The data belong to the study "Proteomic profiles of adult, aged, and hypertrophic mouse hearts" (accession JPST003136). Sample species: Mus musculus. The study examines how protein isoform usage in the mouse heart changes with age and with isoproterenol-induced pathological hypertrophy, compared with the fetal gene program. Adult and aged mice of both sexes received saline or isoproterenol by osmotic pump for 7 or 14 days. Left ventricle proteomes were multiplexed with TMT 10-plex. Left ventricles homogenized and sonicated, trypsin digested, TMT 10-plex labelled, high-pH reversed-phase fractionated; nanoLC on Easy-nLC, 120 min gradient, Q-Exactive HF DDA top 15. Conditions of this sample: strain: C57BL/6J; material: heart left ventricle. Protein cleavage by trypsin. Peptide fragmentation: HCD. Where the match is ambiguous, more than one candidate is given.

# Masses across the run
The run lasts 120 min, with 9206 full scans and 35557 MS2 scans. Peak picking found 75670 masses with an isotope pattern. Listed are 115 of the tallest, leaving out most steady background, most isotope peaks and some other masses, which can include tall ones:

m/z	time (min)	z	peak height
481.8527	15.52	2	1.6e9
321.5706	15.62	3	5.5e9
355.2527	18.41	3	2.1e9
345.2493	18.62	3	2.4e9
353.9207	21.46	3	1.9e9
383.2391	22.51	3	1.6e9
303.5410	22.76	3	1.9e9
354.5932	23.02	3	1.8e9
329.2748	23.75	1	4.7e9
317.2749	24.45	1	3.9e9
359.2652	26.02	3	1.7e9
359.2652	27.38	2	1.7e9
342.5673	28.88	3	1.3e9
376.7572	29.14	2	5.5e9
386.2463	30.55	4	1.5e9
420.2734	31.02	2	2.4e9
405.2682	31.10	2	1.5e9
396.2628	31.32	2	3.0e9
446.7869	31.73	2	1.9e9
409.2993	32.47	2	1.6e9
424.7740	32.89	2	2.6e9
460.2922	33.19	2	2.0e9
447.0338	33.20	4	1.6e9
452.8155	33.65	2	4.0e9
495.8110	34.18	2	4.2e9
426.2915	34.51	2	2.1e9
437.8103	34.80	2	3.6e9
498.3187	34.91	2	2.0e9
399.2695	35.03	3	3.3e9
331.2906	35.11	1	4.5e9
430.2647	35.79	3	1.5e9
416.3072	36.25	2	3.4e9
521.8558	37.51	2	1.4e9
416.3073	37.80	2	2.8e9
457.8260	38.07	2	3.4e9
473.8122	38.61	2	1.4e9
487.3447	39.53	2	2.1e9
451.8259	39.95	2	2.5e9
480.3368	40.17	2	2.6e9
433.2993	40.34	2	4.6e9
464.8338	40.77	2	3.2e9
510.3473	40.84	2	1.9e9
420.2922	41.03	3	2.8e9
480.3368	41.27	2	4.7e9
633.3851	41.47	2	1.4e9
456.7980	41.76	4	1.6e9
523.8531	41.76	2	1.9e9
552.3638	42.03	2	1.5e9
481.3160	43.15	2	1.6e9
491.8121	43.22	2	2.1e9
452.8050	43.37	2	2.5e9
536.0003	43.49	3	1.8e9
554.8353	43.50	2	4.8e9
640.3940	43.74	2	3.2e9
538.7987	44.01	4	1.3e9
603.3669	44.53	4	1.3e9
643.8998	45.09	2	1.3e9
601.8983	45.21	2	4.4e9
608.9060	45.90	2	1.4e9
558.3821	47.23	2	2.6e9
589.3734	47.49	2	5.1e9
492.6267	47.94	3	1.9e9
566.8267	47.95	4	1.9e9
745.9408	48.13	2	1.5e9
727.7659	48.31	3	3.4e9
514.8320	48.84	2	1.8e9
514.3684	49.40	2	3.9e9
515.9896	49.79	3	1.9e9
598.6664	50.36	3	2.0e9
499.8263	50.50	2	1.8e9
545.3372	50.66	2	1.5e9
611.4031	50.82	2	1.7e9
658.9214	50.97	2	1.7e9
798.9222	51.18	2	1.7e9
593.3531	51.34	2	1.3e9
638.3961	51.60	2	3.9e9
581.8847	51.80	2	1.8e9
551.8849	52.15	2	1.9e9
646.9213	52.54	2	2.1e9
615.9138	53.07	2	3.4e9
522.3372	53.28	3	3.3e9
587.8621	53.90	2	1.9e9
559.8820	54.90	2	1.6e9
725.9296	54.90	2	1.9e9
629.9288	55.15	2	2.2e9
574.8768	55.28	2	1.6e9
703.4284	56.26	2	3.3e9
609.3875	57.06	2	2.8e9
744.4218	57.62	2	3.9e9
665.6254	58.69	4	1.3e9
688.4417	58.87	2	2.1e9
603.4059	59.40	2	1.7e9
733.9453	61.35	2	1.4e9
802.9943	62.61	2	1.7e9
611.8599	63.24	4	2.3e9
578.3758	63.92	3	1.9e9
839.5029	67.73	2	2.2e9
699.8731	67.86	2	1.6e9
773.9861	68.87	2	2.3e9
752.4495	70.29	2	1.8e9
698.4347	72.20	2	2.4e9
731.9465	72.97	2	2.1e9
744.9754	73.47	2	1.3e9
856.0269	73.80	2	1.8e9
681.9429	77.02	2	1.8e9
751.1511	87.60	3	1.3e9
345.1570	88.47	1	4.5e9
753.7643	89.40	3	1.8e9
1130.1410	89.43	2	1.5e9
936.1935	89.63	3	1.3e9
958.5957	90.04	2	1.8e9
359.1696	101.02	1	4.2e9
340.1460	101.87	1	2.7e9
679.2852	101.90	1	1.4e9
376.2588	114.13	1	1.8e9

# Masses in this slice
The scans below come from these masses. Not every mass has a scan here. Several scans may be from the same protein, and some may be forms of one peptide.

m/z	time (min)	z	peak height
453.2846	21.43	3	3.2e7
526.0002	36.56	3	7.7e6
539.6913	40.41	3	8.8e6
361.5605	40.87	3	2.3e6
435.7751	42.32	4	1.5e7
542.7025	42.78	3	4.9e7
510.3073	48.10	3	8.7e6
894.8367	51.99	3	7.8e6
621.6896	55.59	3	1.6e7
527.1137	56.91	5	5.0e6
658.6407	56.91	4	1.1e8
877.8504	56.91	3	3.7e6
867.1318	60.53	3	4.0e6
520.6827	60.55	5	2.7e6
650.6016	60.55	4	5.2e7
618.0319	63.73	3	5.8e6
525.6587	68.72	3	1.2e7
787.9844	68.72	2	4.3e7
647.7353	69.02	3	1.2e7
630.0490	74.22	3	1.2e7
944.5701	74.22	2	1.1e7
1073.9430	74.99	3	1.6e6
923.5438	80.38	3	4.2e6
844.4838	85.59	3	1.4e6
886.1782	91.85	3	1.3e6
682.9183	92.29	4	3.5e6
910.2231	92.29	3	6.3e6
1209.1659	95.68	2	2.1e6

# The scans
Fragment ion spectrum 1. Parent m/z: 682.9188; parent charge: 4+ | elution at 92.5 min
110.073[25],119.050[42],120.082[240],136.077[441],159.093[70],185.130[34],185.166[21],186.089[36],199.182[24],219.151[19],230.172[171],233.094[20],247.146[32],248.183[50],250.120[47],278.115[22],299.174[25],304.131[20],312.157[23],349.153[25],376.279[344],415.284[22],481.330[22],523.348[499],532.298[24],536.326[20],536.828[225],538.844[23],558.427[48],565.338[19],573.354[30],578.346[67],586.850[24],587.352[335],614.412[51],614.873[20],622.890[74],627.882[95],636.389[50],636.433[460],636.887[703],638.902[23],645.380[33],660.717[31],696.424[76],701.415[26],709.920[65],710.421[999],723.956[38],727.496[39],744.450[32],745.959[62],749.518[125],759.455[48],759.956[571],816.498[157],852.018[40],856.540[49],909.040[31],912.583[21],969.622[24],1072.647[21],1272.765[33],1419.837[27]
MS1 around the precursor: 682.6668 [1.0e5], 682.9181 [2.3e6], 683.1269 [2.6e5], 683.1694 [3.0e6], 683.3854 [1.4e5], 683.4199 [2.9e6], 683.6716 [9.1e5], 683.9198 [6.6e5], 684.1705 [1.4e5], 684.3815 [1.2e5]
Fragment annotation: 120.082 immonium F; 136.077 immonium Y; 185.130 int(LA); 186.089 int(AN); 219.151 int(VF-CO); 230.172 whole tag; 247.146 int(VF); 250.120 int(NY-CO); 278.115 int(NY); 299.174 int(LAN); 349.153 int(ANY); 376.279 y1; 415.284 b3++; 523.348 y2; 536.828 b5++; 578.346 b6-H2O++; 587.352 b6++; 627.882 b7-H2O++; 636.433 y3; 636.887 b7++; 701.415 b8-H2O++; 710.421 b8++; 749.518 y4; 759.956 b9++; 816.498 b10++; 852.018 b11++; 909.040 b12++; 912.583 y5; 1072.647 b5; 1272.765 b7; 1419.837 b8
ID: [TMT6plex]-K[TMT6plex]LEQDTVFVLANYILFK[TMT6plex]
Est. probability: 0.90
Next best: none
Source protein: Alpha-1-antitrypsin 1-5 (Serpina1e, Q00898)

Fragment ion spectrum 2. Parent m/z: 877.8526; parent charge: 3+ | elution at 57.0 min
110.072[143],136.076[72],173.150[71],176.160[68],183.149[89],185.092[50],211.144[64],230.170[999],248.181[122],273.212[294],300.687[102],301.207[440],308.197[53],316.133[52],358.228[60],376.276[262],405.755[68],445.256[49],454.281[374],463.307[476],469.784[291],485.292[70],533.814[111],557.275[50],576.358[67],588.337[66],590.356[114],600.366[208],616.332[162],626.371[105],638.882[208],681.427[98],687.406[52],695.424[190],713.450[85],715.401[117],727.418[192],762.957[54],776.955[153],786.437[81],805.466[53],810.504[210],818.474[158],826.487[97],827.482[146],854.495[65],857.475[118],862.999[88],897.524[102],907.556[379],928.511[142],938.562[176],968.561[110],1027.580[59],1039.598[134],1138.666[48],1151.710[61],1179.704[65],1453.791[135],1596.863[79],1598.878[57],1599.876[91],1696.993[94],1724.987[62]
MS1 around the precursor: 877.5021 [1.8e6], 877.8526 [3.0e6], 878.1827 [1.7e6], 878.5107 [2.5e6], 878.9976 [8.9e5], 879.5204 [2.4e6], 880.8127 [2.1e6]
Fragment annotation: 110.072 immonium H; 136.076 immonium Y; 183.149 int(LP-CO); 211.144 int(LP); 230.170 whole tag; 300.687 y3++; 308.197 int(PPL); 358.228 b1; 376.276 y1; 405.755 y5++; 445.256 int(PPLH); 454.281 y6++; 463.307 y2; 469.784 b6++; 533.814 b7++; 590.356 b8++; 600.366 y3; 638.882 b9++; 695.424 b10++; 713.450 y4; 776.955 b11++; 810.504 y5; 818.474 b12-H2O++; 827.482 b12++; 862.999 b13++; 907.556 y6; 938.562 b6; 1151.710 a8; 1179.704 b8; 1696.993 a13; 1724.987 b13
ID: [TMT6plex]-QLVRPDQLPIYTAPPLHSK[TMT6plex]
Est. probability: 0.99
Next best: none
Source protein: MICOS complex subunit Mic27 (Apool, Q78IK4)

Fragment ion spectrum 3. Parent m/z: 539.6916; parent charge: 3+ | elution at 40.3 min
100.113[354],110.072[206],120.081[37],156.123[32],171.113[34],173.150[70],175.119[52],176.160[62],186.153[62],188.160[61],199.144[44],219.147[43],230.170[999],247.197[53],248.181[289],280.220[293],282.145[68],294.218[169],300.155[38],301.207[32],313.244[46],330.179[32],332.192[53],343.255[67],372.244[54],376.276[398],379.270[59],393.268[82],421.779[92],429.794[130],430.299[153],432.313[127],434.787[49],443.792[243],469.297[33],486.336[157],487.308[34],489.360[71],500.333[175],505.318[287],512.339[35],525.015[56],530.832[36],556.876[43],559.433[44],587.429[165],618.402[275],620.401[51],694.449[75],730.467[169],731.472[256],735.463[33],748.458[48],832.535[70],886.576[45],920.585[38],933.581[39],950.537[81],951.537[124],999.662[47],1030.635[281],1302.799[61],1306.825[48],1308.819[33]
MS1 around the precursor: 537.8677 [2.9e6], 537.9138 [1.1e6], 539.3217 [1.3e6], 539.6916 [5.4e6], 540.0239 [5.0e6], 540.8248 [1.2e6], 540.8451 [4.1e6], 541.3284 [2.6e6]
Fragment annotation: 294.218 b1++; 376.276 y1; 434.787 b3-H2O++; 443.792 b3++; 469.297 int(LILE); 487.308 y2-H2O; 500.333 b4++; 505.318 y2; 556.876 b5++; 559.433 a1; 587.429 b1; 618.402 y3; 731.472 y4; 886.576 b3; 999.662 b4; 1030.635 y6
ID: [TMT6plex]-K[TMT6plex]WLILEK[TMT6plex]
Est. probability: 0.40
Next best: none
Source protein: Complement C3 (C3, P01027) (or a close relative), if the peptide is right

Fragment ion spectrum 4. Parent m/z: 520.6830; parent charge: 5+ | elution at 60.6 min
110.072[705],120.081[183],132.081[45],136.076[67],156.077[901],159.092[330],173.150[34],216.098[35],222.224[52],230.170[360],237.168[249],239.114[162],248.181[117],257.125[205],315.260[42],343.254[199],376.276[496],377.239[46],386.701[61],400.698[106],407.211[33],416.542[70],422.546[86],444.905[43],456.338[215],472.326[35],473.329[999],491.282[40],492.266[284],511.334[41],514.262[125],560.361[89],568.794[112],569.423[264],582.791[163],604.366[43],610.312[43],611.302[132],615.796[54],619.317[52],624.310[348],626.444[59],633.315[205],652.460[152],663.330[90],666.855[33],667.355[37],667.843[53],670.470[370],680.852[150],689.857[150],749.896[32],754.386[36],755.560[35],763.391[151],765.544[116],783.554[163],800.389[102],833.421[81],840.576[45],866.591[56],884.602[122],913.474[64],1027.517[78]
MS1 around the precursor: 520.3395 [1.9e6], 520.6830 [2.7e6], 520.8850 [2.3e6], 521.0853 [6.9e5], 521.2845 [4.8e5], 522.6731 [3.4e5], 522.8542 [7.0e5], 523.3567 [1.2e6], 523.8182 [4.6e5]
Fragment annotation: 110.072 immonium H; 120.081 immonium F; 159.092 immonium W; 216.098 int(TN); 230.170 whole tag; 237.168 y2++; 239.114 int(HT); 376.276 y1; 377.239 b1; 400.698 b6++; 422.546 b10+++; 473.329 y2; 492.266 b2; 514.262 b8++; 560.361 y3; 582.791 b9++; 624.310 b10-H2O++; 633.315 b10++; 663.330 b5; 680.852 b11-H2O++; 689.857 b11++; 754.386 b12-H2O++; 763.391 b12++; 800.389 b6; 913.474 b7; 1027.517 b8
ID: [TMT6plex]-FN[Deamidated]GGGHINHTIFWTNLSPK[TMT6plex]
Est. probability: 0.95
Next best: none
Source protein: Superoxide dismutase [Mn], mitochondrial (Sod2, P09671)

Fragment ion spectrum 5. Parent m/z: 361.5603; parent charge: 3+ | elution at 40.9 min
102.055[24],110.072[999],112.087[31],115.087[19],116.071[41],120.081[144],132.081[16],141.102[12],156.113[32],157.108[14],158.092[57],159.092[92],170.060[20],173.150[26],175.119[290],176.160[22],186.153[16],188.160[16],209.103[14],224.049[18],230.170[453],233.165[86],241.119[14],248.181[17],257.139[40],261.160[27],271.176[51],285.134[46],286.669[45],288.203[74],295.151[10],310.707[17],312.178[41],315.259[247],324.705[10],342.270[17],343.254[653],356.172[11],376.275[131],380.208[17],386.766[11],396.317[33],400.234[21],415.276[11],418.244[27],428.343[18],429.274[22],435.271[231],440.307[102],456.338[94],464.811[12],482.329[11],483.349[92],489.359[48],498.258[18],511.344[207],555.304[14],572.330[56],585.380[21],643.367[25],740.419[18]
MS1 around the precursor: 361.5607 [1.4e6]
Fragment annotation: 110.072 immonium H; 112.087 immonium R-NH3; 120.081 immonium F; 157.108 y1-H2O; 158.092 y1-NH3; 175.119 y1; 209.103 int(AH); 230.170 whole tag; 233.165 int(FL-CO); 257.139 int(HF-CO); 261.160 int(FL); 271.176 y2-NH3; 285.134 int(HF); 286.669 y4++; 288.203 y2; 315.259 a1; 324.705 b4++; 343.254 b1; 356.172 int(AHF); 418.244 y3-NH3; 435.271 y3; 440.307 b2; 483.349 a3; 511.344 b3; 555.304 y4-NH3; 572.330 y4; 643.367 y5; 740.419 y6
ID: [TMT6plex]-LPAHFLR
Est. probability: 0.99
Next best: none
Source protein: Large ribosomal subunit protein bL28m (Mrpl28, Q9D1B9)

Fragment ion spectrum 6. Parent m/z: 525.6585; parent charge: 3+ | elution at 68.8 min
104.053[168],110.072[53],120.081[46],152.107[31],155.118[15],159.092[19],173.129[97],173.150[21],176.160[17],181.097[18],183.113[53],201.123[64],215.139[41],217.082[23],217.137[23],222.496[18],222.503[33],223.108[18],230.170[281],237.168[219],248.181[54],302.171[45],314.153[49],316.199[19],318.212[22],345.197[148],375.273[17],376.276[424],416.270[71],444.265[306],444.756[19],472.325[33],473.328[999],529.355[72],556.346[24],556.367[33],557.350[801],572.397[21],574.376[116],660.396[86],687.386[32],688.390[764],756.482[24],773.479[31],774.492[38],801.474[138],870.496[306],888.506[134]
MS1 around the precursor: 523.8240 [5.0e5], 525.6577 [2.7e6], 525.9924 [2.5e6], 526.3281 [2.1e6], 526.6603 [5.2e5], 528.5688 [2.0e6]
Fragment annotation: 104.053 immonium M; 173.129 int(IS-CO); 183.113 int(IS-H2O); 201.123 int(IS); 215.139 int(LT); 230.170 whole tag; 237.168 y2++; 302.171 int(SLT); 345.197 b1; 376.276 y1; 416.270 a2; 444.265 b2; 473.328 y2; 529.355 a3; 556.367 y3-H2O; 557.350 b3; 574.376 y3; 660.396 a4; 688.390 b4; 756.482 y5-H2O; 773.479 a5; 774.492 y5; 801.474 b5; 870.496 b6-H2O; 888.506 b6
ID: [TMT6plex]-DVLMISLTPK[TMT6plex]
Est. probability: 0.99
Next best: none
Source protein: MAb 110 heavy chain (HC, A0A0F7QZE4)

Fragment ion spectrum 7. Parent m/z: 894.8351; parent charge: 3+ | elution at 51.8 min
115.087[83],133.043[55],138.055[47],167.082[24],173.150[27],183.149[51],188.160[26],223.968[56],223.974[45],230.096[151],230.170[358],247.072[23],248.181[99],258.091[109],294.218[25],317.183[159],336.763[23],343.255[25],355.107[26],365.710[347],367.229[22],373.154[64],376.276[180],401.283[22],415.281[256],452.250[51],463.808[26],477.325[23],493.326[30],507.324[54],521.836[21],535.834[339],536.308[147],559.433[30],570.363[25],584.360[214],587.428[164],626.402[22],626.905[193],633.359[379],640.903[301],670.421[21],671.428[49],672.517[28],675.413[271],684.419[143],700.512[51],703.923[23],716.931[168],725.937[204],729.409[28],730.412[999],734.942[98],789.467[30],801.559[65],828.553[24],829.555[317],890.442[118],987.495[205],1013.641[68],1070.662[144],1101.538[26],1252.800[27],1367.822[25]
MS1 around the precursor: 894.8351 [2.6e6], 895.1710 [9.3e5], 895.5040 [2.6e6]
Fragment annotation: 133.043 immonium C(cam); 230.096 int(PC[Carbamidomethyl]-CO); 230.170 whole tag; 258.091 int(PC[Carbamidomethyl]); 294.218 b1++; 317.183 y3++; 365.710 y4++; 376.276 y1; 415.281 b3++; 452.250 int(PSGPI); 463.808 b4++; 507.324 b5++; 535.834 b6++; 536.308 y2; 559.433 a1; 584.360 b7++; 587.428 b1; 633.359 y3; 640.903 b8++; 672.517 a2; 675.413 b9-H2O++; 684.419 b9++; 700.512 b2; 725.937 b10-H2O++; 730.412 y4; 734.942 b10++; 801.559 a3; 829.555 b3; 890.442 y5; 987.495 y6; 1013.641 b5; 1070.662 b6; 1101.538 y7; 1367.822 b9
ID: [TMT6plex]-K[TMT6plex]LEPSGPISTINPC[Carbamidomethyl]PPC[Carbamidomethyl]K[TMT6plex]
Est. probability: 0.99
Next best: none
Source protein: MAb 110 heavy chain (HC, A0A0F7QZE4)

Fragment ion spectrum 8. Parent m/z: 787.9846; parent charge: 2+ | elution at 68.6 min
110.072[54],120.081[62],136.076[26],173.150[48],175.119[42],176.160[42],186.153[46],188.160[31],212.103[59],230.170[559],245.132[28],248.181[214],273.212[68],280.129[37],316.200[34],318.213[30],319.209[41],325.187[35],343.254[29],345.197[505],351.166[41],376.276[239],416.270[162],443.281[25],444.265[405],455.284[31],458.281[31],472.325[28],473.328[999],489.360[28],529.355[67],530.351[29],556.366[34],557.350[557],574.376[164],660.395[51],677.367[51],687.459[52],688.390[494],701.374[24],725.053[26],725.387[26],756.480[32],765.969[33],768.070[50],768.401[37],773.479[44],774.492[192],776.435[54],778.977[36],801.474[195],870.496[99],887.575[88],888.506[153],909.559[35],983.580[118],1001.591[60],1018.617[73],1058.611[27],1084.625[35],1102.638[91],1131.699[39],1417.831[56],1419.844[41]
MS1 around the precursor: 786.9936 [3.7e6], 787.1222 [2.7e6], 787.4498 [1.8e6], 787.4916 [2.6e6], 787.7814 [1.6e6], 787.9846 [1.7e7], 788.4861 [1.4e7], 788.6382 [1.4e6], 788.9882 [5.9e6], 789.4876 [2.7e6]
The same neutral mass as scan 6, in a different charge state and at about the same time. Shared peaks include that scan's b3, b4, b5, b6, y1, y2, y3 and y5.
Fragment annotation: 230.170 whole tag; 245.132 int(LM); 345.197 b1; 376.276 y1; 416.270 a2; 444.265 b2; 473.328 y2; 529.355 a3; 556.366 y3-H2O; 557.350 b3; 574.376 y3; 660.395 a4; 687.459 y4; 688.390 b4; 756.480 y5-H2O; 773.479 a5; 774.492 y5; 778.977 precursor-H2O++; 801.474 b5; 870.496 b6-H2O; 887.575 y6; 888.506 b6; 983.580 b7-H2O; 1001.591 b7; 1018.617 y7; 1084.625 b8-H2O; 1102.638 b8; 1131.699 y8
ID: [TMT6plex]-DVLMISLTPK[TMT6plex]
Est. probability: 0.99
Next best: none
Source protein: MAb 110 heavy chain (HC, A0A0F7QZE4)

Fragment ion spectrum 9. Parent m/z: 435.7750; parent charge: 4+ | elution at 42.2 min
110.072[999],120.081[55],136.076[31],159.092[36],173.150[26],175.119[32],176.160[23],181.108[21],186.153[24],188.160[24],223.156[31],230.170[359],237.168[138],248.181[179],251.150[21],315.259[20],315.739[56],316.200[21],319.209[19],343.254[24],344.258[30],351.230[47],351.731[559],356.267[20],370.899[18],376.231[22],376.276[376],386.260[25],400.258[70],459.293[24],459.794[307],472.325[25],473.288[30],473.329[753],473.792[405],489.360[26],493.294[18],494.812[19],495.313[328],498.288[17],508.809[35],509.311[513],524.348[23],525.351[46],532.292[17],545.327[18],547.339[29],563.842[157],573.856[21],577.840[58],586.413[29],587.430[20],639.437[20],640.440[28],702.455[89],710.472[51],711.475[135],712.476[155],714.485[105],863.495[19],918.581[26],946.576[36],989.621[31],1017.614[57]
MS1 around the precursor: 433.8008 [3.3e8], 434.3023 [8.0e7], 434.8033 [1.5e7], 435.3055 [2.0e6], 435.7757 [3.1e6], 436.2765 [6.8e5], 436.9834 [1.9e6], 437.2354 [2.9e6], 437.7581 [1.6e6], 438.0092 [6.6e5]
Fragment annotation: 110.072 immonium H; 120.081 immonium F; 223.156 int(HL-CO); 230.170 whole tag; 237.168 y2++; 251.150 int(HL); 351.731 b2++; 376.276 y1; 400.258 b3++; 473.329 y2; 473.792 b4++; 509.311 b5++; 577.840 b6++; 586.413 y3; 587.430 b1; 702.455 b2; 918.581 a4; 946.576 b4; 989.621 a5; 1017.614 b5
ID: [TMT6plex]-K[TMT6plex]DPFAHLPK[TMT6plex]
Est. probability: 0.99
Next best: none
Source protein: Elongation factor 1-gamma (Eef1g, Q9D8N0)

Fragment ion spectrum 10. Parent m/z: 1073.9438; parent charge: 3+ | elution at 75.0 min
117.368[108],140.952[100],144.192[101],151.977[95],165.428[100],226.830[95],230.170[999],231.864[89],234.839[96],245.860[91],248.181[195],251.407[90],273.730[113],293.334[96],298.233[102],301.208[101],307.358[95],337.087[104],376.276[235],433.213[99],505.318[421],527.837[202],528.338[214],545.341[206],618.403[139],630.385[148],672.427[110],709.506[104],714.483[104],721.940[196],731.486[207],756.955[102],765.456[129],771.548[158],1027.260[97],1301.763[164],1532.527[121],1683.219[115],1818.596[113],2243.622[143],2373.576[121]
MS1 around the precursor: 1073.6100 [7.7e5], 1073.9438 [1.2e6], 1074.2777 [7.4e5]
Fragment annotation: no ion series assigned
ID: unknown

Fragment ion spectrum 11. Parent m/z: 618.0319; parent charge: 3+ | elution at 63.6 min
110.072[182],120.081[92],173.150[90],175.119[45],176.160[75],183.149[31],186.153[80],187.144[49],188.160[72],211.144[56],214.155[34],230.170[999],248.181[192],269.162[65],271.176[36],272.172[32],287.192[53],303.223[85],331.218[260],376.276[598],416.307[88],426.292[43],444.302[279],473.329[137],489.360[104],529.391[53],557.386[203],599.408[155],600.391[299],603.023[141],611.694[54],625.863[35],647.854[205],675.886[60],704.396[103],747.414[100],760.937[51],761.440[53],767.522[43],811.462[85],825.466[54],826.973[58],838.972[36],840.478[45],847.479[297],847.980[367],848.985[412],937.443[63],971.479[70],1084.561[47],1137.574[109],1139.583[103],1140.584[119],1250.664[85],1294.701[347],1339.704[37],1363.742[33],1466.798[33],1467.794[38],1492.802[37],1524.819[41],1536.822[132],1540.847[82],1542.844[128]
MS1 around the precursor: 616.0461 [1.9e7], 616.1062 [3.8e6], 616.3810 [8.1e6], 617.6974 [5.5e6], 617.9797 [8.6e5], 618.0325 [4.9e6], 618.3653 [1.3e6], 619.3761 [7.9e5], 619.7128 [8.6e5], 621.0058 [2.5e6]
Fragment annotation: no ion series assigned
ID: unassigned

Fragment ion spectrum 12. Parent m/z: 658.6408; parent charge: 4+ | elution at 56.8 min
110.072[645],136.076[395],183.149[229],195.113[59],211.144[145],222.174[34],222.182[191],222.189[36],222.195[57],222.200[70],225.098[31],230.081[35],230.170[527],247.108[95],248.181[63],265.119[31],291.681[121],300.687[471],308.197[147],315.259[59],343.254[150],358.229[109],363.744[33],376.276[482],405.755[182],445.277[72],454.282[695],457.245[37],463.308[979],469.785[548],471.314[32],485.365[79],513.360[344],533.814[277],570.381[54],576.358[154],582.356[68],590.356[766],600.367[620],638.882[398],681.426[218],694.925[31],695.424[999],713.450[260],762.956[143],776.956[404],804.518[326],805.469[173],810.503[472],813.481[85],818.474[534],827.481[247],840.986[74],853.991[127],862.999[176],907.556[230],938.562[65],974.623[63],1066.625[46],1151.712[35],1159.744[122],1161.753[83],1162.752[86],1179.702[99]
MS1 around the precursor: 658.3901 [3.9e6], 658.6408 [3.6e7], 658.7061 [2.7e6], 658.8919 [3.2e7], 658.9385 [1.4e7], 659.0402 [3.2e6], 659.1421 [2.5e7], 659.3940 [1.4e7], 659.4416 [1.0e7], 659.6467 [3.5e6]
Same neutral mass as scan 2, at another charge and at about the same time. Recurring here: that scan's y2, y3, y3++, y4, y5, y5++, y6 and y6++.
Fragment annotation: 110.072 immonium H; 136.076 immonium Y; 183.149 int(LP-CO); 195.113 int(PP); 211.144 int(LP); 225.098 int(HS); 230.170 whole tag; 247.108 int(YT-H2O); 265.119 int(YT); 291.681 y3-H2O++; 300.687 y3++; 308.197 int(PPL); 358.229 b1; 363.744 b4++; 376.276 y1; 405.755 y5++; 445.277 y6-H2O++; 454.282 y6++; 463.308 y2; 469.785 b6++; 471.314 b2; 533.814 b7++; 570.381 b3; 582.356 y3-H2O; 590.356 b8++; 600.367 y3; 638.882 b9++; 695.424 b10++; 713.450 y4; 776.956 b11++; 810.503 y5; 818.474 b12-H2O++; 827.481 b12++; 853.991 b13-H2O++; 862.999 b13++; 907.556 y6; 938.562 b6; 1066.625 b7; 1151.712 a8; 1179.702 b8
ID: [TMT6plex]-QLVRPDQLPIYTAPPLHSK[TMT6plex]
Est. probability: 0.99
Next best: none
Source protein: MICOS complex subunit Mic27 (Apool, Q78IK4)

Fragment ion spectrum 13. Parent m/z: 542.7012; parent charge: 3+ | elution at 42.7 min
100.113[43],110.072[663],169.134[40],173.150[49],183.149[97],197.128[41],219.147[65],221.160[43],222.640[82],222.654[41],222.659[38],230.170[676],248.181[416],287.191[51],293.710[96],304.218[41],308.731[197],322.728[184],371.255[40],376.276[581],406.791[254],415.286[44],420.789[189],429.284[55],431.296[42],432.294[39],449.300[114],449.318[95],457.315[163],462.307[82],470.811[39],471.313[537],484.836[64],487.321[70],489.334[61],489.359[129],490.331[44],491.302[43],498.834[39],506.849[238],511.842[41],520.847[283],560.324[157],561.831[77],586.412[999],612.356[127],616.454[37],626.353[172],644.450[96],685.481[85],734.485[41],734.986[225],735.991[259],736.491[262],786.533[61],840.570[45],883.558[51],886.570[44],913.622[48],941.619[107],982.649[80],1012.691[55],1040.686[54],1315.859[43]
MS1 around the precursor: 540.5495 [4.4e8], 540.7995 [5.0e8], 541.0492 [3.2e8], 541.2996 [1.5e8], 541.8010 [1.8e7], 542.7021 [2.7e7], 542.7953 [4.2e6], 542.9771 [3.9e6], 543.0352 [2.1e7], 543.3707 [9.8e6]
Fragment annotation: 169.134 int(PV-CO); 197.128 int(PV); 230.170 whole tag; 287.191 b1; 293.710 y3++; 322.728 b2++; 371.255 b3++; 376.276 y1; 420.789 b4++; 462.307 b5-H2O++; 471.313 b5++; 489.359 y2; 511.842 b6-H2O++; 520.847 b6++; 586.412 y3; 616.454 a2; 644.450 b2; 685.481 y4; 786.533 y5; 840.570 b4; 913.622 a5; 941.619 b5; 982.649 y7; 1012.691 a6; 1040.686 b6
ID: [TMT6plex]-GK[TMT6plex]PVTVPLK[TMT6plex]
Est. probability: 0.99
Next best: none
Source protein: Hydroxyacid-oxoacid transhydrogenase, mitochondrial (Adhfe1, Q8R0N6)

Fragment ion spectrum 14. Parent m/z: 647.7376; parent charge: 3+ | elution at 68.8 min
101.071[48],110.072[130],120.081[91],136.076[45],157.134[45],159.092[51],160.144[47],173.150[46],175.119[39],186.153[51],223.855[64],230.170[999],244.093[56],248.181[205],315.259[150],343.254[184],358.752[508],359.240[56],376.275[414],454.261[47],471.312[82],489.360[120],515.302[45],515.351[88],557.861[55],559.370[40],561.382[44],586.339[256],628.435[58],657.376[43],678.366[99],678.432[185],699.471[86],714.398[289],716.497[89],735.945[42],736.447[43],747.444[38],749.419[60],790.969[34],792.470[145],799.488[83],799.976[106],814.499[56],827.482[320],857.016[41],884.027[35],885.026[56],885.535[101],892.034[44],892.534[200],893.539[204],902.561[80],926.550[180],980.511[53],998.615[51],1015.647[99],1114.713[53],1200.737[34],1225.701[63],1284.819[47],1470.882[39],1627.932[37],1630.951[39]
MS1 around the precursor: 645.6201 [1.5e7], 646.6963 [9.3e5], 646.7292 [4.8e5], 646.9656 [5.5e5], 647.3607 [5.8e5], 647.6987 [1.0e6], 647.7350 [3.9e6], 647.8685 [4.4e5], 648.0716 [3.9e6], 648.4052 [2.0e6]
Fragment annotation: 101.071 immonium Q; 230.170 whole tag; 244.093 int(QD); 315.259 a1; 343.254 b1; 358.752 y4++; 376.275 y1; 471.312 b2; 515.351 y2-NH3; 557.861 y8++; 586.339 b3; 628.435 y3-NH3; 657.376 b4; 678.432 y11++; 699.471 y4-NH3; 714.398 b5; 716.497 y4; 735.945 y12++; 736.447 y12++ 13C; 790.969 y13-H2O++; 799.488 a6; 799.976 y13++; 814.499 y5-NH3; 827.482 b6; 885.535 y6-NH3; 902.561 y6; 926.550 b7; 998.615 y7-NH3; 1015.647 y7; 1114.713 y8; 1225.701 b10; 1284.819 y10; 1470.882 y12
ID: [TMT6plex]-IQDAGLVLADALRK[TMT6plex]
Est. probability: 0.99
Next best: none
Source protein: Hydroxyacid-oxoacid transhydrogenase, mitochondrial (Adhfe1, Q8R0N6)

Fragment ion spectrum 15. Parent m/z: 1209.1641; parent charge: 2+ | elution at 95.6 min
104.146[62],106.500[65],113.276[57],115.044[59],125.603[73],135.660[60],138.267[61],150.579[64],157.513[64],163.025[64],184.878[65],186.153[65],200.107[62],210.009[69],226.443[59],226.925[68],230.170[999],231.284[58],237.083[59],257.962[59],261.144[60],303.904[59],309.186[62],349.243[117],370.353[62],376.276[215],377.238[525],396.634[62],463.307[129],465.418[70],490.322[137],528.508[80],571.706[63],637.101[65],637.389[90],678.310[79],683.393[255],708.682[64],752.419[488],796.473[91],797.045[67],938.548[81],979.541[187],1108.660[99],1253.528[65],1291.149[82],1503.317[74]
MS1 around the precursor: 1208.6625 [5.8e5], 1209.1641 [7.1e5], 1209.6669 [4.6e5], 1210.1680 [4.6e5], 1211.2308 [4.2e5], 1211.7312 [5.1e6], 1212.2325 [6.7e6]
Fragment annotation: 230.170 whole tag; 349.243 a1; 376.276 y1; 377.238 b1; 463.307 y2; 490.322 b2; 637.389 b3; 683.393 y4; 752.419 b4; 796.473 y5; 938.548 y7; 979.541 b6; 1108.660 y9
ID: [TMT6plex]-FLFDLNVDDGLAALGYSK[TMT6plex] via the M+1 peak
Est. probability: 0.99
Next best: none
Source protein: Hydroxyacid-oxoacid transhydrogenase, mitochondrial (Adhfe1, Q8R0N6)

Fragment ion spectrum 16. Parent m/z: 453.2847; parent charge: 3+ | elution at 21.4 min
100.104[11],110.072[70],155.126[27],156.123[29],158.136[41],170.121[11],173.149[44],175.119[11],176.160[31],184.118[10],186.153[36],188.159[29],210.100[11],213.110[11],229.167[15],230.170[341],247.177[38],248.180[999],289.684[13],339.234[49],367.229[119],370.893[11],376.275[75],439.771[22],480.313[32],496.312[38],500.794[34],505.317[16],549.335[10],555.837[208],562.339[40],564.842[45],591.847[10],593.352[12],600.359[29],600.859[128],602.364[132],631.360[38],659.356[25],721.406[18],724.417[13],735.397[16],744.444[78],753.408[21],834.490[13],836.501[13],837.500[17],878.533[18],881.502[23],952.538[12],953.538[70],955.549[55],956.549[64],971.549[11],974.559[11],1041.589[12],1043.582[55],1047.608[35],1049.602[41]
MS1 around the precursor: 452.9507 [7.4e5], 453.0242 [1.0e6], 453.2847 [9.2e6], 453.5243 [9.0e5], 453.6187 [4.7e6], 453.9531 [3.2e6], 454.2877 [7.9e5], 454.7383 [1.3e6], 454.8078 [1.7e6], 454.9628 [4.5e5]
Fragment annotation: no ion series assigned
ID: none found

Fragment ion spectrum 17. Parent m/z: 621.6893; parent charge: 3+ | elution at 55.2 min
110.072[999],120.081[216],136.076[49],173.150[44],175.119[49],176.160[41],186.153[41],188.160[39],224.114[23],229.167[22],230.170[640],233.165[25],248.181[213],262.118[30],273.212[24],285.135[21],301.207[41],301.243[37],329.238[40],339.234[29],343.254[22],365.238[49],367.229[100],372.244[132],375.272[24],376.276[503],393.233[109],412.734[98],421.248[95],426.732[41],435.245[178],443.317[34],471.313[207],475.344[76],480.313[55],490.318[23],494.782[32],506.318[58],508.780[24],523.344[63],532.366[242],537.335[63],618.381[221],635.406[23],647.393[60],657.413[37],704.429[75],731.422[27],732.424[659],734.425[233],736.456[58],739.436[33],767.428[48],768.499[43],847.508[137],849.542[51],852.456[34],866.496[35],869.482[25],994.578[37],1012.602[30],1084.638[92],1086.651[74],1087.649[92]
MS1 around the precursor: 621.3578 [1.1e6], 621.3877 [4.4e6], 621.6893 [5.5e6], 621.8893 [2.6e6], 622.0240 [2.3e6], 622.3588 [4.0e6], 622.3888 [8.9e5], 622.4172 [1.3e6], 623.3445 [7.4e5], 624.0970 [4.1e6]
Fragment annotation: 110.072 immonium H; 120.081 immonium F; 230.170 whole tag; 262.118 int(FN); 273.212 a1; 285.135 int(HF); 301.207 b1; 372.244 b2; 376.276 y1; 426.732 b6-NH3++; 435.245 b6++; 443.317 a3; 471.313 b3; 475.344 y2; 508.780 b7++; 532.366 y3; 618.381 b4; 647.393 y4; 704.429 a5; 732.424 b5; 734.425 y5; 847.508 y6; 852.456 b6-NH3; 869.482 b6; 994.578 y7
ID: [TMT6plex]-AAVFNHFISDGVK[TMT6plex]
Est. probability: 0.99
Next best: none
Source protein: Complement C3 (C3, P01027)

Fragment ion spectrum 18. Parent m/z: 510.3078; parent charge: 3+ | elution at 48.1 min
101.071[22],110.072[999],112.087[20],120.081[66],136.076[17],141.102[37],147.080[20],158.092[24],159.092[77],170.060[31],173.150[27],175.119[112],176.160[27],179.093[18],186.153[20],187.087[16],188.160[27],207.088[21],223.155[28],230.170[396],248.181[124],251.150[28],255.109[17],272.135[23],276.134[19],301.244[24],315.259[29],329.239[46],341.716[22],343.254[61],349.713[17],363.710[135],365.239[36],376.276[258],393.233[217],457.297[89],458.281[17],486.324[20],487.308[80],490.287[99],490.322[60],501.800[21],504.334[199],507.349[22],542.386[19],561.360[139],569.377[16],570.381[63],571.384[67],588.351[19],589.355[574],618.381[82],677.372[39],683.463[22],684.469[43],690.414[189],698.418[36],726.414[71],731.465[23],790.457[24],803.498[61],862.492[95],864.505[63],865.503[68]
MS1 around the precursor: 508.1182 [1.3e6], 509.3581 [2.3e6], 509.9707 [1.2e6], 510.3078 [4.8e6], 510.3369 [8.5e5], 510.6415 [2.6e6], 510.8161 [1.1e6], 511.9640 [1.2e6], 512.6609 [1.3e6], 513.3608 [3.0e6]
Fragment annotation: 101.071 immonium Q; 110.072 immonium H; 136.076 immonium Y; 159.092 immonium W; 223.155 int(HL-CO); 230.170 whole tag; 251.150 int(HL); 363.710 b4++; 365.239 a1; 376.276 y1; 393.233 b1; 486.324 y2-H2O; 487.308 y2-NH3; 490.287 b2; 504.334 y2; 561.360 a3; 589.355 b3; 690.414 y3; 698.418 a4; 726.414 b4; 803.498 y4
ID: [TMT6plex]-YPVHLWQK[TMT6plex]
Est. probability: 0.99
Next best: none
Source protein: Large ribosomal subunit protein bL28m (Mrpl28, Q9D1B9)

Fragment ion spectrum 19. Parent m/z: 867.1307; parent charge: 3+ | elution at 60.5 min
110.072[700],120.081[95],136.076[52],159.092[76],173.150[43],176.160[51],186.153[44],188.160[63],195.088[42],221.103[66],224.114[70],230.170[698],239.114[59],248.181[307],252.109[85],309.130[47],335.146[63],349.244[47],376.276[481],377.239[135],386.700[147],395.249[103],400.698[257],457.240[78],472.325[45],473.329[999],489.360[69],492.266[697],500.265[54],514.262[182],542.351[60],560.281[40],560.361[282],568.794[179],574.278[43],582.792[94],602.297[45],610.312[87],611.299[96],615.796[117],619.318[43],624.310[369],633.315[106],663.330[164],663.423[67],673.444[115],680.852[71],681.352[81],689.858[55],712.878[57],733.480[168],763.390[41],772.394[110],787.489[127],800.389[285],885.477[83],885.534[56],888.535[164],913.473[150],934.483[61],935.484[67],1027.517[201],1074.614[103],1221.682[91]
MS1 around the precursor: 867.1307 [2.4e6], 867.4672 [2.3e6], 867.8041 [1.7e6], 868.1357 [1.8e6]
Same neutral mass as scan 4, in a different charge state and at about the same time. Shared peaks include scan 4's b8++, b9++, b10++, b11++, b12++, y1, y2 and y3.
Fragment annotation: 110.072 immonium H; 120.081 immonium F; 159.092 immonium W; 195.088 int(GH); 221.103 int(HT-H2O); 224.114 int(NH-CO); 230.170 whole tag; 239.114 int(HT); 252.109 int(NH); 309.130 int(GGGH); 349.244 a1; 376.276 y1; 377.239 b1; 400.698 b6++; 457.240 b7++; 473.329 y2; 492.266 b2; 514.262 b8++; 542.351 y3-H2O; 560.361 y3; 574.278 b9-NH3++; 582.792 b9++; 624.310 b10-H2O++; 633.315 b10++; 663.330 b5; 673.444 y4; 680.852 b11-H2O++; 681.352 b11-H2O++ 13C; 689.858 b11++; 763.390 b12++; 772.394 a6; 787.489 y5; 800.389 b6; 885.477 a7; 888.535 y6; 913.473 b7; 1027.517 b8; 1074.614 y7; 1221.682 y8
ID: [TMT6plex]-FN[Deamidated]GGGHINHTIFWTNLSPK[TMT6plex]
Est. probability: 0.99
Next best: none
Source protein: Superoxide dismutase [Mn], mitochondrial (Sod2, P09671)

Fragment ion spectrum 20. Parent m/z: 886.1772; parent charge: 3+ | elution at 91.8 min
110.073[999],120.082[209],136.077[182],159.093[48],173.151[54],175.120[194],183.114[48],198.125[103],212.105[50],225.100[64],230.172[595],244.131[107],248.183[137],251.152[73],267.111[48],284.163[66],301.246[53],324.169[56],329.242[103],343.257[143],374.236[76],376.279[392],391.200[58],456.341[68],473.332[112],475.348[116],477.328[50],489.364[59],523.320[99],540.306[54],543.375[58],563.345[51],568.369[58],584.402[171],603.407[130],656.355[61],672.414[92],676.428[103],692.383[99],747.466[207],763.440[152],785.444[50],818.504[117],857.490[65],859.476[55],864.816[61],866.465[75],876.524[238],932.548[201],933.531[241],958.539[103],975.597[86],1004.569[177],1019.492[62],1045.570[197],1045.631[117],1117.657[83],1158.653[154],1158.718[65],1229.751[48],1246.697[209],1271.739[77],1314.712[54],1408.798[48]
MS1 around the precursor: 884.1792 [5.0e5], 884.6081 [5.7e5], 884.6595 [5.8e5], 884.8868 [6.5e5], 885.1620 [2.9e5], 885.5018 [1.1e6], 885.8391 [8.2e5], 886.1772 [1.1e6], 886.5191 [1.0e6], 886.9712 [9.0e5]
Fragment annotation: 110.073 immonium H; 120.082 immonium F; 225.100 int(SH); 230.172 whole tag; 301.246 a1; 324.169 int(SHV); 329.242 b1; 376.279 y1; 475.348 y2; 563.345 b3; 603.407 y4; 676.428 b4; 747.466 b5; 763.440 y5; 818.504 b6; 876.524 y6; 932.548 b7; 975.597 y7; 1045.631 b8; 1158.718 b9; 1229.751 b10; 1314.712 y10
ID: [TMT6plex]-VFSLAANLIAIDSHVLC[Carbamidomethyl]GAVK[TMT6plex]
Est. probability: 0.99
Next best: none
Source protein: Complement C3 (C3, P01027)

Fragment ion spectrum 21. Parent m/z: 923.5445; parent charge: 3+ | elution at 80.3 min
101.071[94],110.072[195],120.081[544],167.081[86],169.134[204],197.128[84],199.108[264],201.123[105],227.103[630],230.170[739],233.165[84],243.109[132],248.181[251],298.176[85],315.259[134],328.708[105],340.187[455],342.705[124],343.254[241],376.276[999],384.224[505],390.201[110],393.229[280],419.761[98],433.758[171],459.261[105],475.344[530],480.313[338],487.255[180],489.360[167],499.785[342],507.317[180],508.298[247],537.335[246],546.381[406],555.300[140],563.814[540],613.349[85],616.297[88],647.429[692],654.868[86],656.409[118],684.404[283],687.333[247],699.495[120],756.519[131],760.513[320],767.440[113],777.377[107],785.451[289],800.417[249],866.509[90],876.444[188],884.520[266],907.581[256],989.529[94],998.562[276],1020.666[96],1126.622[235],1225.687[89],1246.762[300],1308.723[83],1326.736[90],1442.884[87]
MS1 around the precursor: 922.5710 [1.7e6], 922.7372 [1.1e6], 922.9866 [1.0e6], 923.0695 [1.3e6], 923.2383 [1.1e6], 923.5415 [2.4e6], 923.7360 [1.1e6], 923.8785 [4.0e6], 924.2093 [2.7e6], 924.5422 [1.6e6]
Fragment annotation: 101.071 immonium Q; 110.072 immonium H; 120.081 immonium F; 169.134 int(PV-CO); 197.128 int(PV); 199.108 int(TP); 201.123 int(TV); 227.103 int(PE); 230.170 whole tag; 243.109 int(NQ); 298.176 int(VTP); 315.259 a1; 340.187 int(PEL); 342.705 b4++; 343.254 b1; 376.276 y1; 384.224 b5-H2O++; 390.201 int(ELF); 393.229 b5++; 433.758 b6-H2O++; 475.344 y2; 480.313 b2; 487.255 int(PELF); 499.785 b7++; 537.335 b3; 546.381 y3; 555.300 b8-NH3++; 563.814 b8++; 613.349 b9++; 647.429 y4; 654.868 b10-H2O++; 656.409 a4; 684.404 b4; 760.513 y5; 767.440 b5-H2O; 785.451 b5; 866.509 b6-H2O; 884.520 b6; 907.581 y6; 998.562 b7; 1020.666 y7; 1126.622 b8; 1225.687 b9; 1246.762 y9; 1308.723 b10-H2O; 1326.736 b10; 1442.884 y11
ID: [TMT6plex]-IHGFTVNQVTPVPELFLTAVK[TMT6plex]
Est. probability: 0.99
Next best: none
Source protein: Presequence protease, mitochondrial (Pitrm1, Q8K411)

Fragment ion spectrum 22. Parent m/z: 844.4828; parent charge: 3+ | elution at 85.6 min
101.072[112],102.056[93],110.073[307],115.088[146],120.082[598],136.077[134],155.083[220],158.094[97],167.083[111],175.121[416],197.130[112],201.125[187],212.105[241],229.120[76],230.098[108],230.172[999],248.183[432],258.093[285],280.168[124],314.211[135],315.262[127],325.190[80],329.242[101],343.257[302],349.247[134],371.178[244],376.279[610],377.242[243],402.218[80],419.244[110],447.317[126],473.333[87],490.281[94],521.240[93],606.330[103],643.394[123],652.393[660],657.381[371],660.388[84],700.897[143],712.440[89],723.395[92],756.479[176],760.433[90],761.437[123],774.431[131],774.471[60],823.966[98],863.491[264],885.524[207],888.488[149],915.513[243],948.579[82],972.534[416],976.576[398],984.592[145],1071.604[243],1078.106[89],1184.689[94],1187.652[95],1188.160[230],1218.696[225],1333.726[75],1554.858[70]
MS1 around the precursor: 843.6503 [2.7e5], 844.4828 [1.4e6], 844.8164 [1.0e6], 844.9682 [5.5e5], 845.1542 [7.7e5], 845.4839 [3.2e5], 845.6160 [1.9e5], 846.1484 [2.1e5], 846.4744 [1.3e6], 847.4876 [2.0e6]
Fragment annotation: 101.072 immonium Q; 102.056 immonium E; 120.082 immonium F; 158.094 y1-NH3; 175.121 y1; 230.172 whole tag; 349.247 a1; 377.242 b1; 643.394 y6; 657.381 b9++; 700.897 b10++; 712.440 b4-NH3; 756.479 y7; 774.431 b11++; 823.966 b12++; 885.524 y8; 888.488 b13++; 984.592 y9; 1078.106 y19++; 1218.696 y11; 1333.726 y12
ID: [TMT6plex]-FPVRLENIDSFVELGQVALR
Est. probability: 0.90
Next best: none
Source protein: Nicastrin (Ncstn, P57716)

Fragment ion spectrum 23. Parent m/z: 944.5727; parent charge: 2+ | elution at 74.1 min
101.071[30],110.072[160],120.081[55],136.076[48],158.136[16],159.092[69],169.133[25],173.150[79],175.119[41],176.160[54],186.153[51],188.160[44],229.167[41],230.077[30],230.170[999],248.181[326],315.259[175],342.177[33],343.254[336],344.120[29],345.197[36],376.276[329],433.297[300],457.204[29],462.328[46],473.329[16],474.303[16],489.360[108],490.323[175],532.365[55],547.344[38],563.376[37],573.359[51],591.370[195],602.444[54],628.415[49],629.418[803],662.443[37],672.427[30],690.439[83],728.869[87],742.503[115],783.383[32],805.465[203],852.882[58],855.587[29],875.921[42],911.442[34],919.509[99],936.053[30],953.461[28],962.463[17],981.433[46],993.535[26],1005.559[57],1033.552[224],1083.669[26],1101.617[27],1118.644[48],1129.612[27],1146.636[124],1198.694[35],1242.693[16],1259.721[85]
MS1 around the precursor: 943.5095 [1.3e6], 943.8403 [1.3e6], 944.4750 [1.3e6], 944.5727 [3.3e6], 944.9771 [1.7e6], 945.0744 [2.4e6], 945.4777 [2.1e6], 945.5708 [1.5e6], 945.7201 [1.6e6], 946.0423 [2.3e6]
Fragment annotation: 120.081 immonium F; 230.077 int(DN); 230.170 whole tag; 315.259 a1; 342.177 int(NNL); 343.254 b1; 344.120 int(DNN); 376.276 y1; 433.297 y2; 457.204 int(DNNL); 462.328 a2; 490.323 b2; 532.365 y3; 563.376 a3; 573.359 b3-H2O; 591.370 b3; 629.418 y4; 662.443 a4; 672.427 b4-H2O; 690.439 b4; 742.503 y5; 805.465 b5; 855.587 y6; 919.509 b6; 936.053 precursor-NH3++; 1005.559 a7; 1033.552 b7; 1083.669 y8; 1118.644 a8; 1129.612 b8-NH3; 1146.636 b8; 1198.694 y9; 1242.693 b9-NH3; 1259.721 b9
ID: [TMT6plex]-IFTVDNNLLPVGK[TMT6plex]
Est. probability: 0.99
Next best: none
Source protein: Complement C3 (C3, P01027)

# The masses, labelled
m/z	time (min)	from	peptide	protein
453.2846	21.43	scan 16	not assigned	-
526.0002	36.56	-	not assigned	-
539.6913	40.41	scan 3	[TMT6plex]-K[TMT6plex]WLILEK[TMT6plex] (only a guess)	C3 (or a close relative), if the peptide is right
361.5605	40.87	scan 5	[TMT6plex]-LPAHFLR	Mrpl28
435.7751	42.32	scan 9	[TMT6plex]-K[TMT6plex]DPFAHLPK[TMT6plex]	Eef1g
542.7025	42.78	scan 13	[TMT6plex]-GK[TMT6plex]PVTVPLK[TMT6plex]	Adhfe1
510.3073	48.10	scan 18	[TMT6plex]-YPVHLWQK[TMT6plex]	Mrpl28
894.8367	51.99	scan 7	[TMT6plex]-K[TMT6plex]LEPSGPISTINPC[Carbamidomethyl]PPC[Carbamidomethyl]K[TMT6plex]	MAb 110 heavy chain (A0A0F7QZE4)
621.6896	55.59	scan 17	[TMT6plex]-AAVFNHFISDGVK[TMT6plex]	C3
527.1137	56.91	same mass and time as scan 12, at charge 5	[TMT6plex]-QLVRPDQLPIYTAPPLHSK[TMT6plex]	Apool
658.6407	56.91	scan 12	[TMT6plex]-QLVRPDQLPIYTAPPLHSK[TMT6plex]	Apool
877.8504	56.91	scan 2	[TMT6plex]-QLVRPDQLPIYTAPPLHSK[TMT6plex]	Apool
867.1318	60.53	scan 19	[TMT6plex]-FN[Deamidated]GGGHINHTIFWTNLSPK[TMT6plex]	Sod2
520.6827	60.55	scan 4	[TMT6plex]-FN[Deamidated]GGGHINHTIFWTNLSPK[TMT6plex]	Sod2
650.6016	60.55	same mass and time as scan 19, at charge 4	[TMT6plex]-FN[Deamidated]GGGHINHTIFWTNLSPK[TMT6plex]	Sod2
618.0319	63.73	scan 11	not assigned	-
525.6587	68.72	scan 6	[TMT6plex]-DVLMISLTPK[TMT6plex]	MAb 110 heavy chain (A0A0F7QZE4)
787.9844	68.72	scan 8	[TMT6plex]-DVLMISLTPK[TMT6plex]	MAb 110 heavy chain (A0A0F7QZE4)
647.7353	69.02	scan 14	[TMT6plex]-IQDAGLVLADALRK[TMT6plex]	Adhfe1
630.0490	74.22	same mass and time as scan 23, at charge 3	[TMT6plex]-IFTVDNNLLPVGK[TMT6plex]	C3
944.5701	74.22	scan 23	[TMT6plex]-IFTVDNNLLPVGK[TMT6plex]	C3
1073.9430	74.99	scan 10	not assigned	-
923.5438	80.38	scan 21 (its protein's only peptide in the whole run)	[TMT6plex]-IHGFTVNQVTPVPELFLTAVK[TMT6plex]	Pitrm1 (rests on one peptide)
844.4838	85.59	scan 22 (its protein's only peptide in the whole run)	[TMT6plex]-FPVRLENIDSFVELGQVALR	Ncstn (rests on one peptide)
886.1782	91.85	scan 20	[TMT6plex]-VFSLAANLIAIDSHVLC[Carbamidomethyl]GAVK[TMT6plex]	C3
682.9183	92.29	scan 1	[TMT6plex]-K[TMT6plex]LEQDTVFVLANYILFK[TMT6plex]	Serpina1e
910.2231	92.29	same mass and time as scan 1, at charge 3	[TMT6plex]-K[TMT6plex]LEQDTVFVLANYILFK[TMT6plex]	Serpina1e
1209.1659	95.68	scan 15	[TMT6plex]-FLFDLNVDDGLAALGYSK[TMT6plex] via the M+1 peak	Adhfe1

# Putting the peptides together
- Scans 5 and 18: 2 peptides of Large ribosomal subunit protein bL28m (Mrpl28, Q9D1B9). These scans cover residues 6-13 and 24-30 of its 257 residues.
- Scans 6, 7 and 8: 2 peptides of MAb 110 heavy chain (HC, A0A0F7QZE4). These scans cover residues 232-249 and 274-283 of its 472 residues.
- Scans 13, 14 and 15: 3 peptides of Hydroxyacid-oxoacid transhydrogenase, mitochondrial (Adhfe1, Q8R0N6). These scans cover residues 169-177 and 394-425 of its 465 residues.
- Scans 17, 20 and 23: 3 peptides of Complement C3 (C3, P01027). These scans cover residues 150-162, 914-926 and 1085-1105 of its 1663 residues. Scan 3 may belong here too.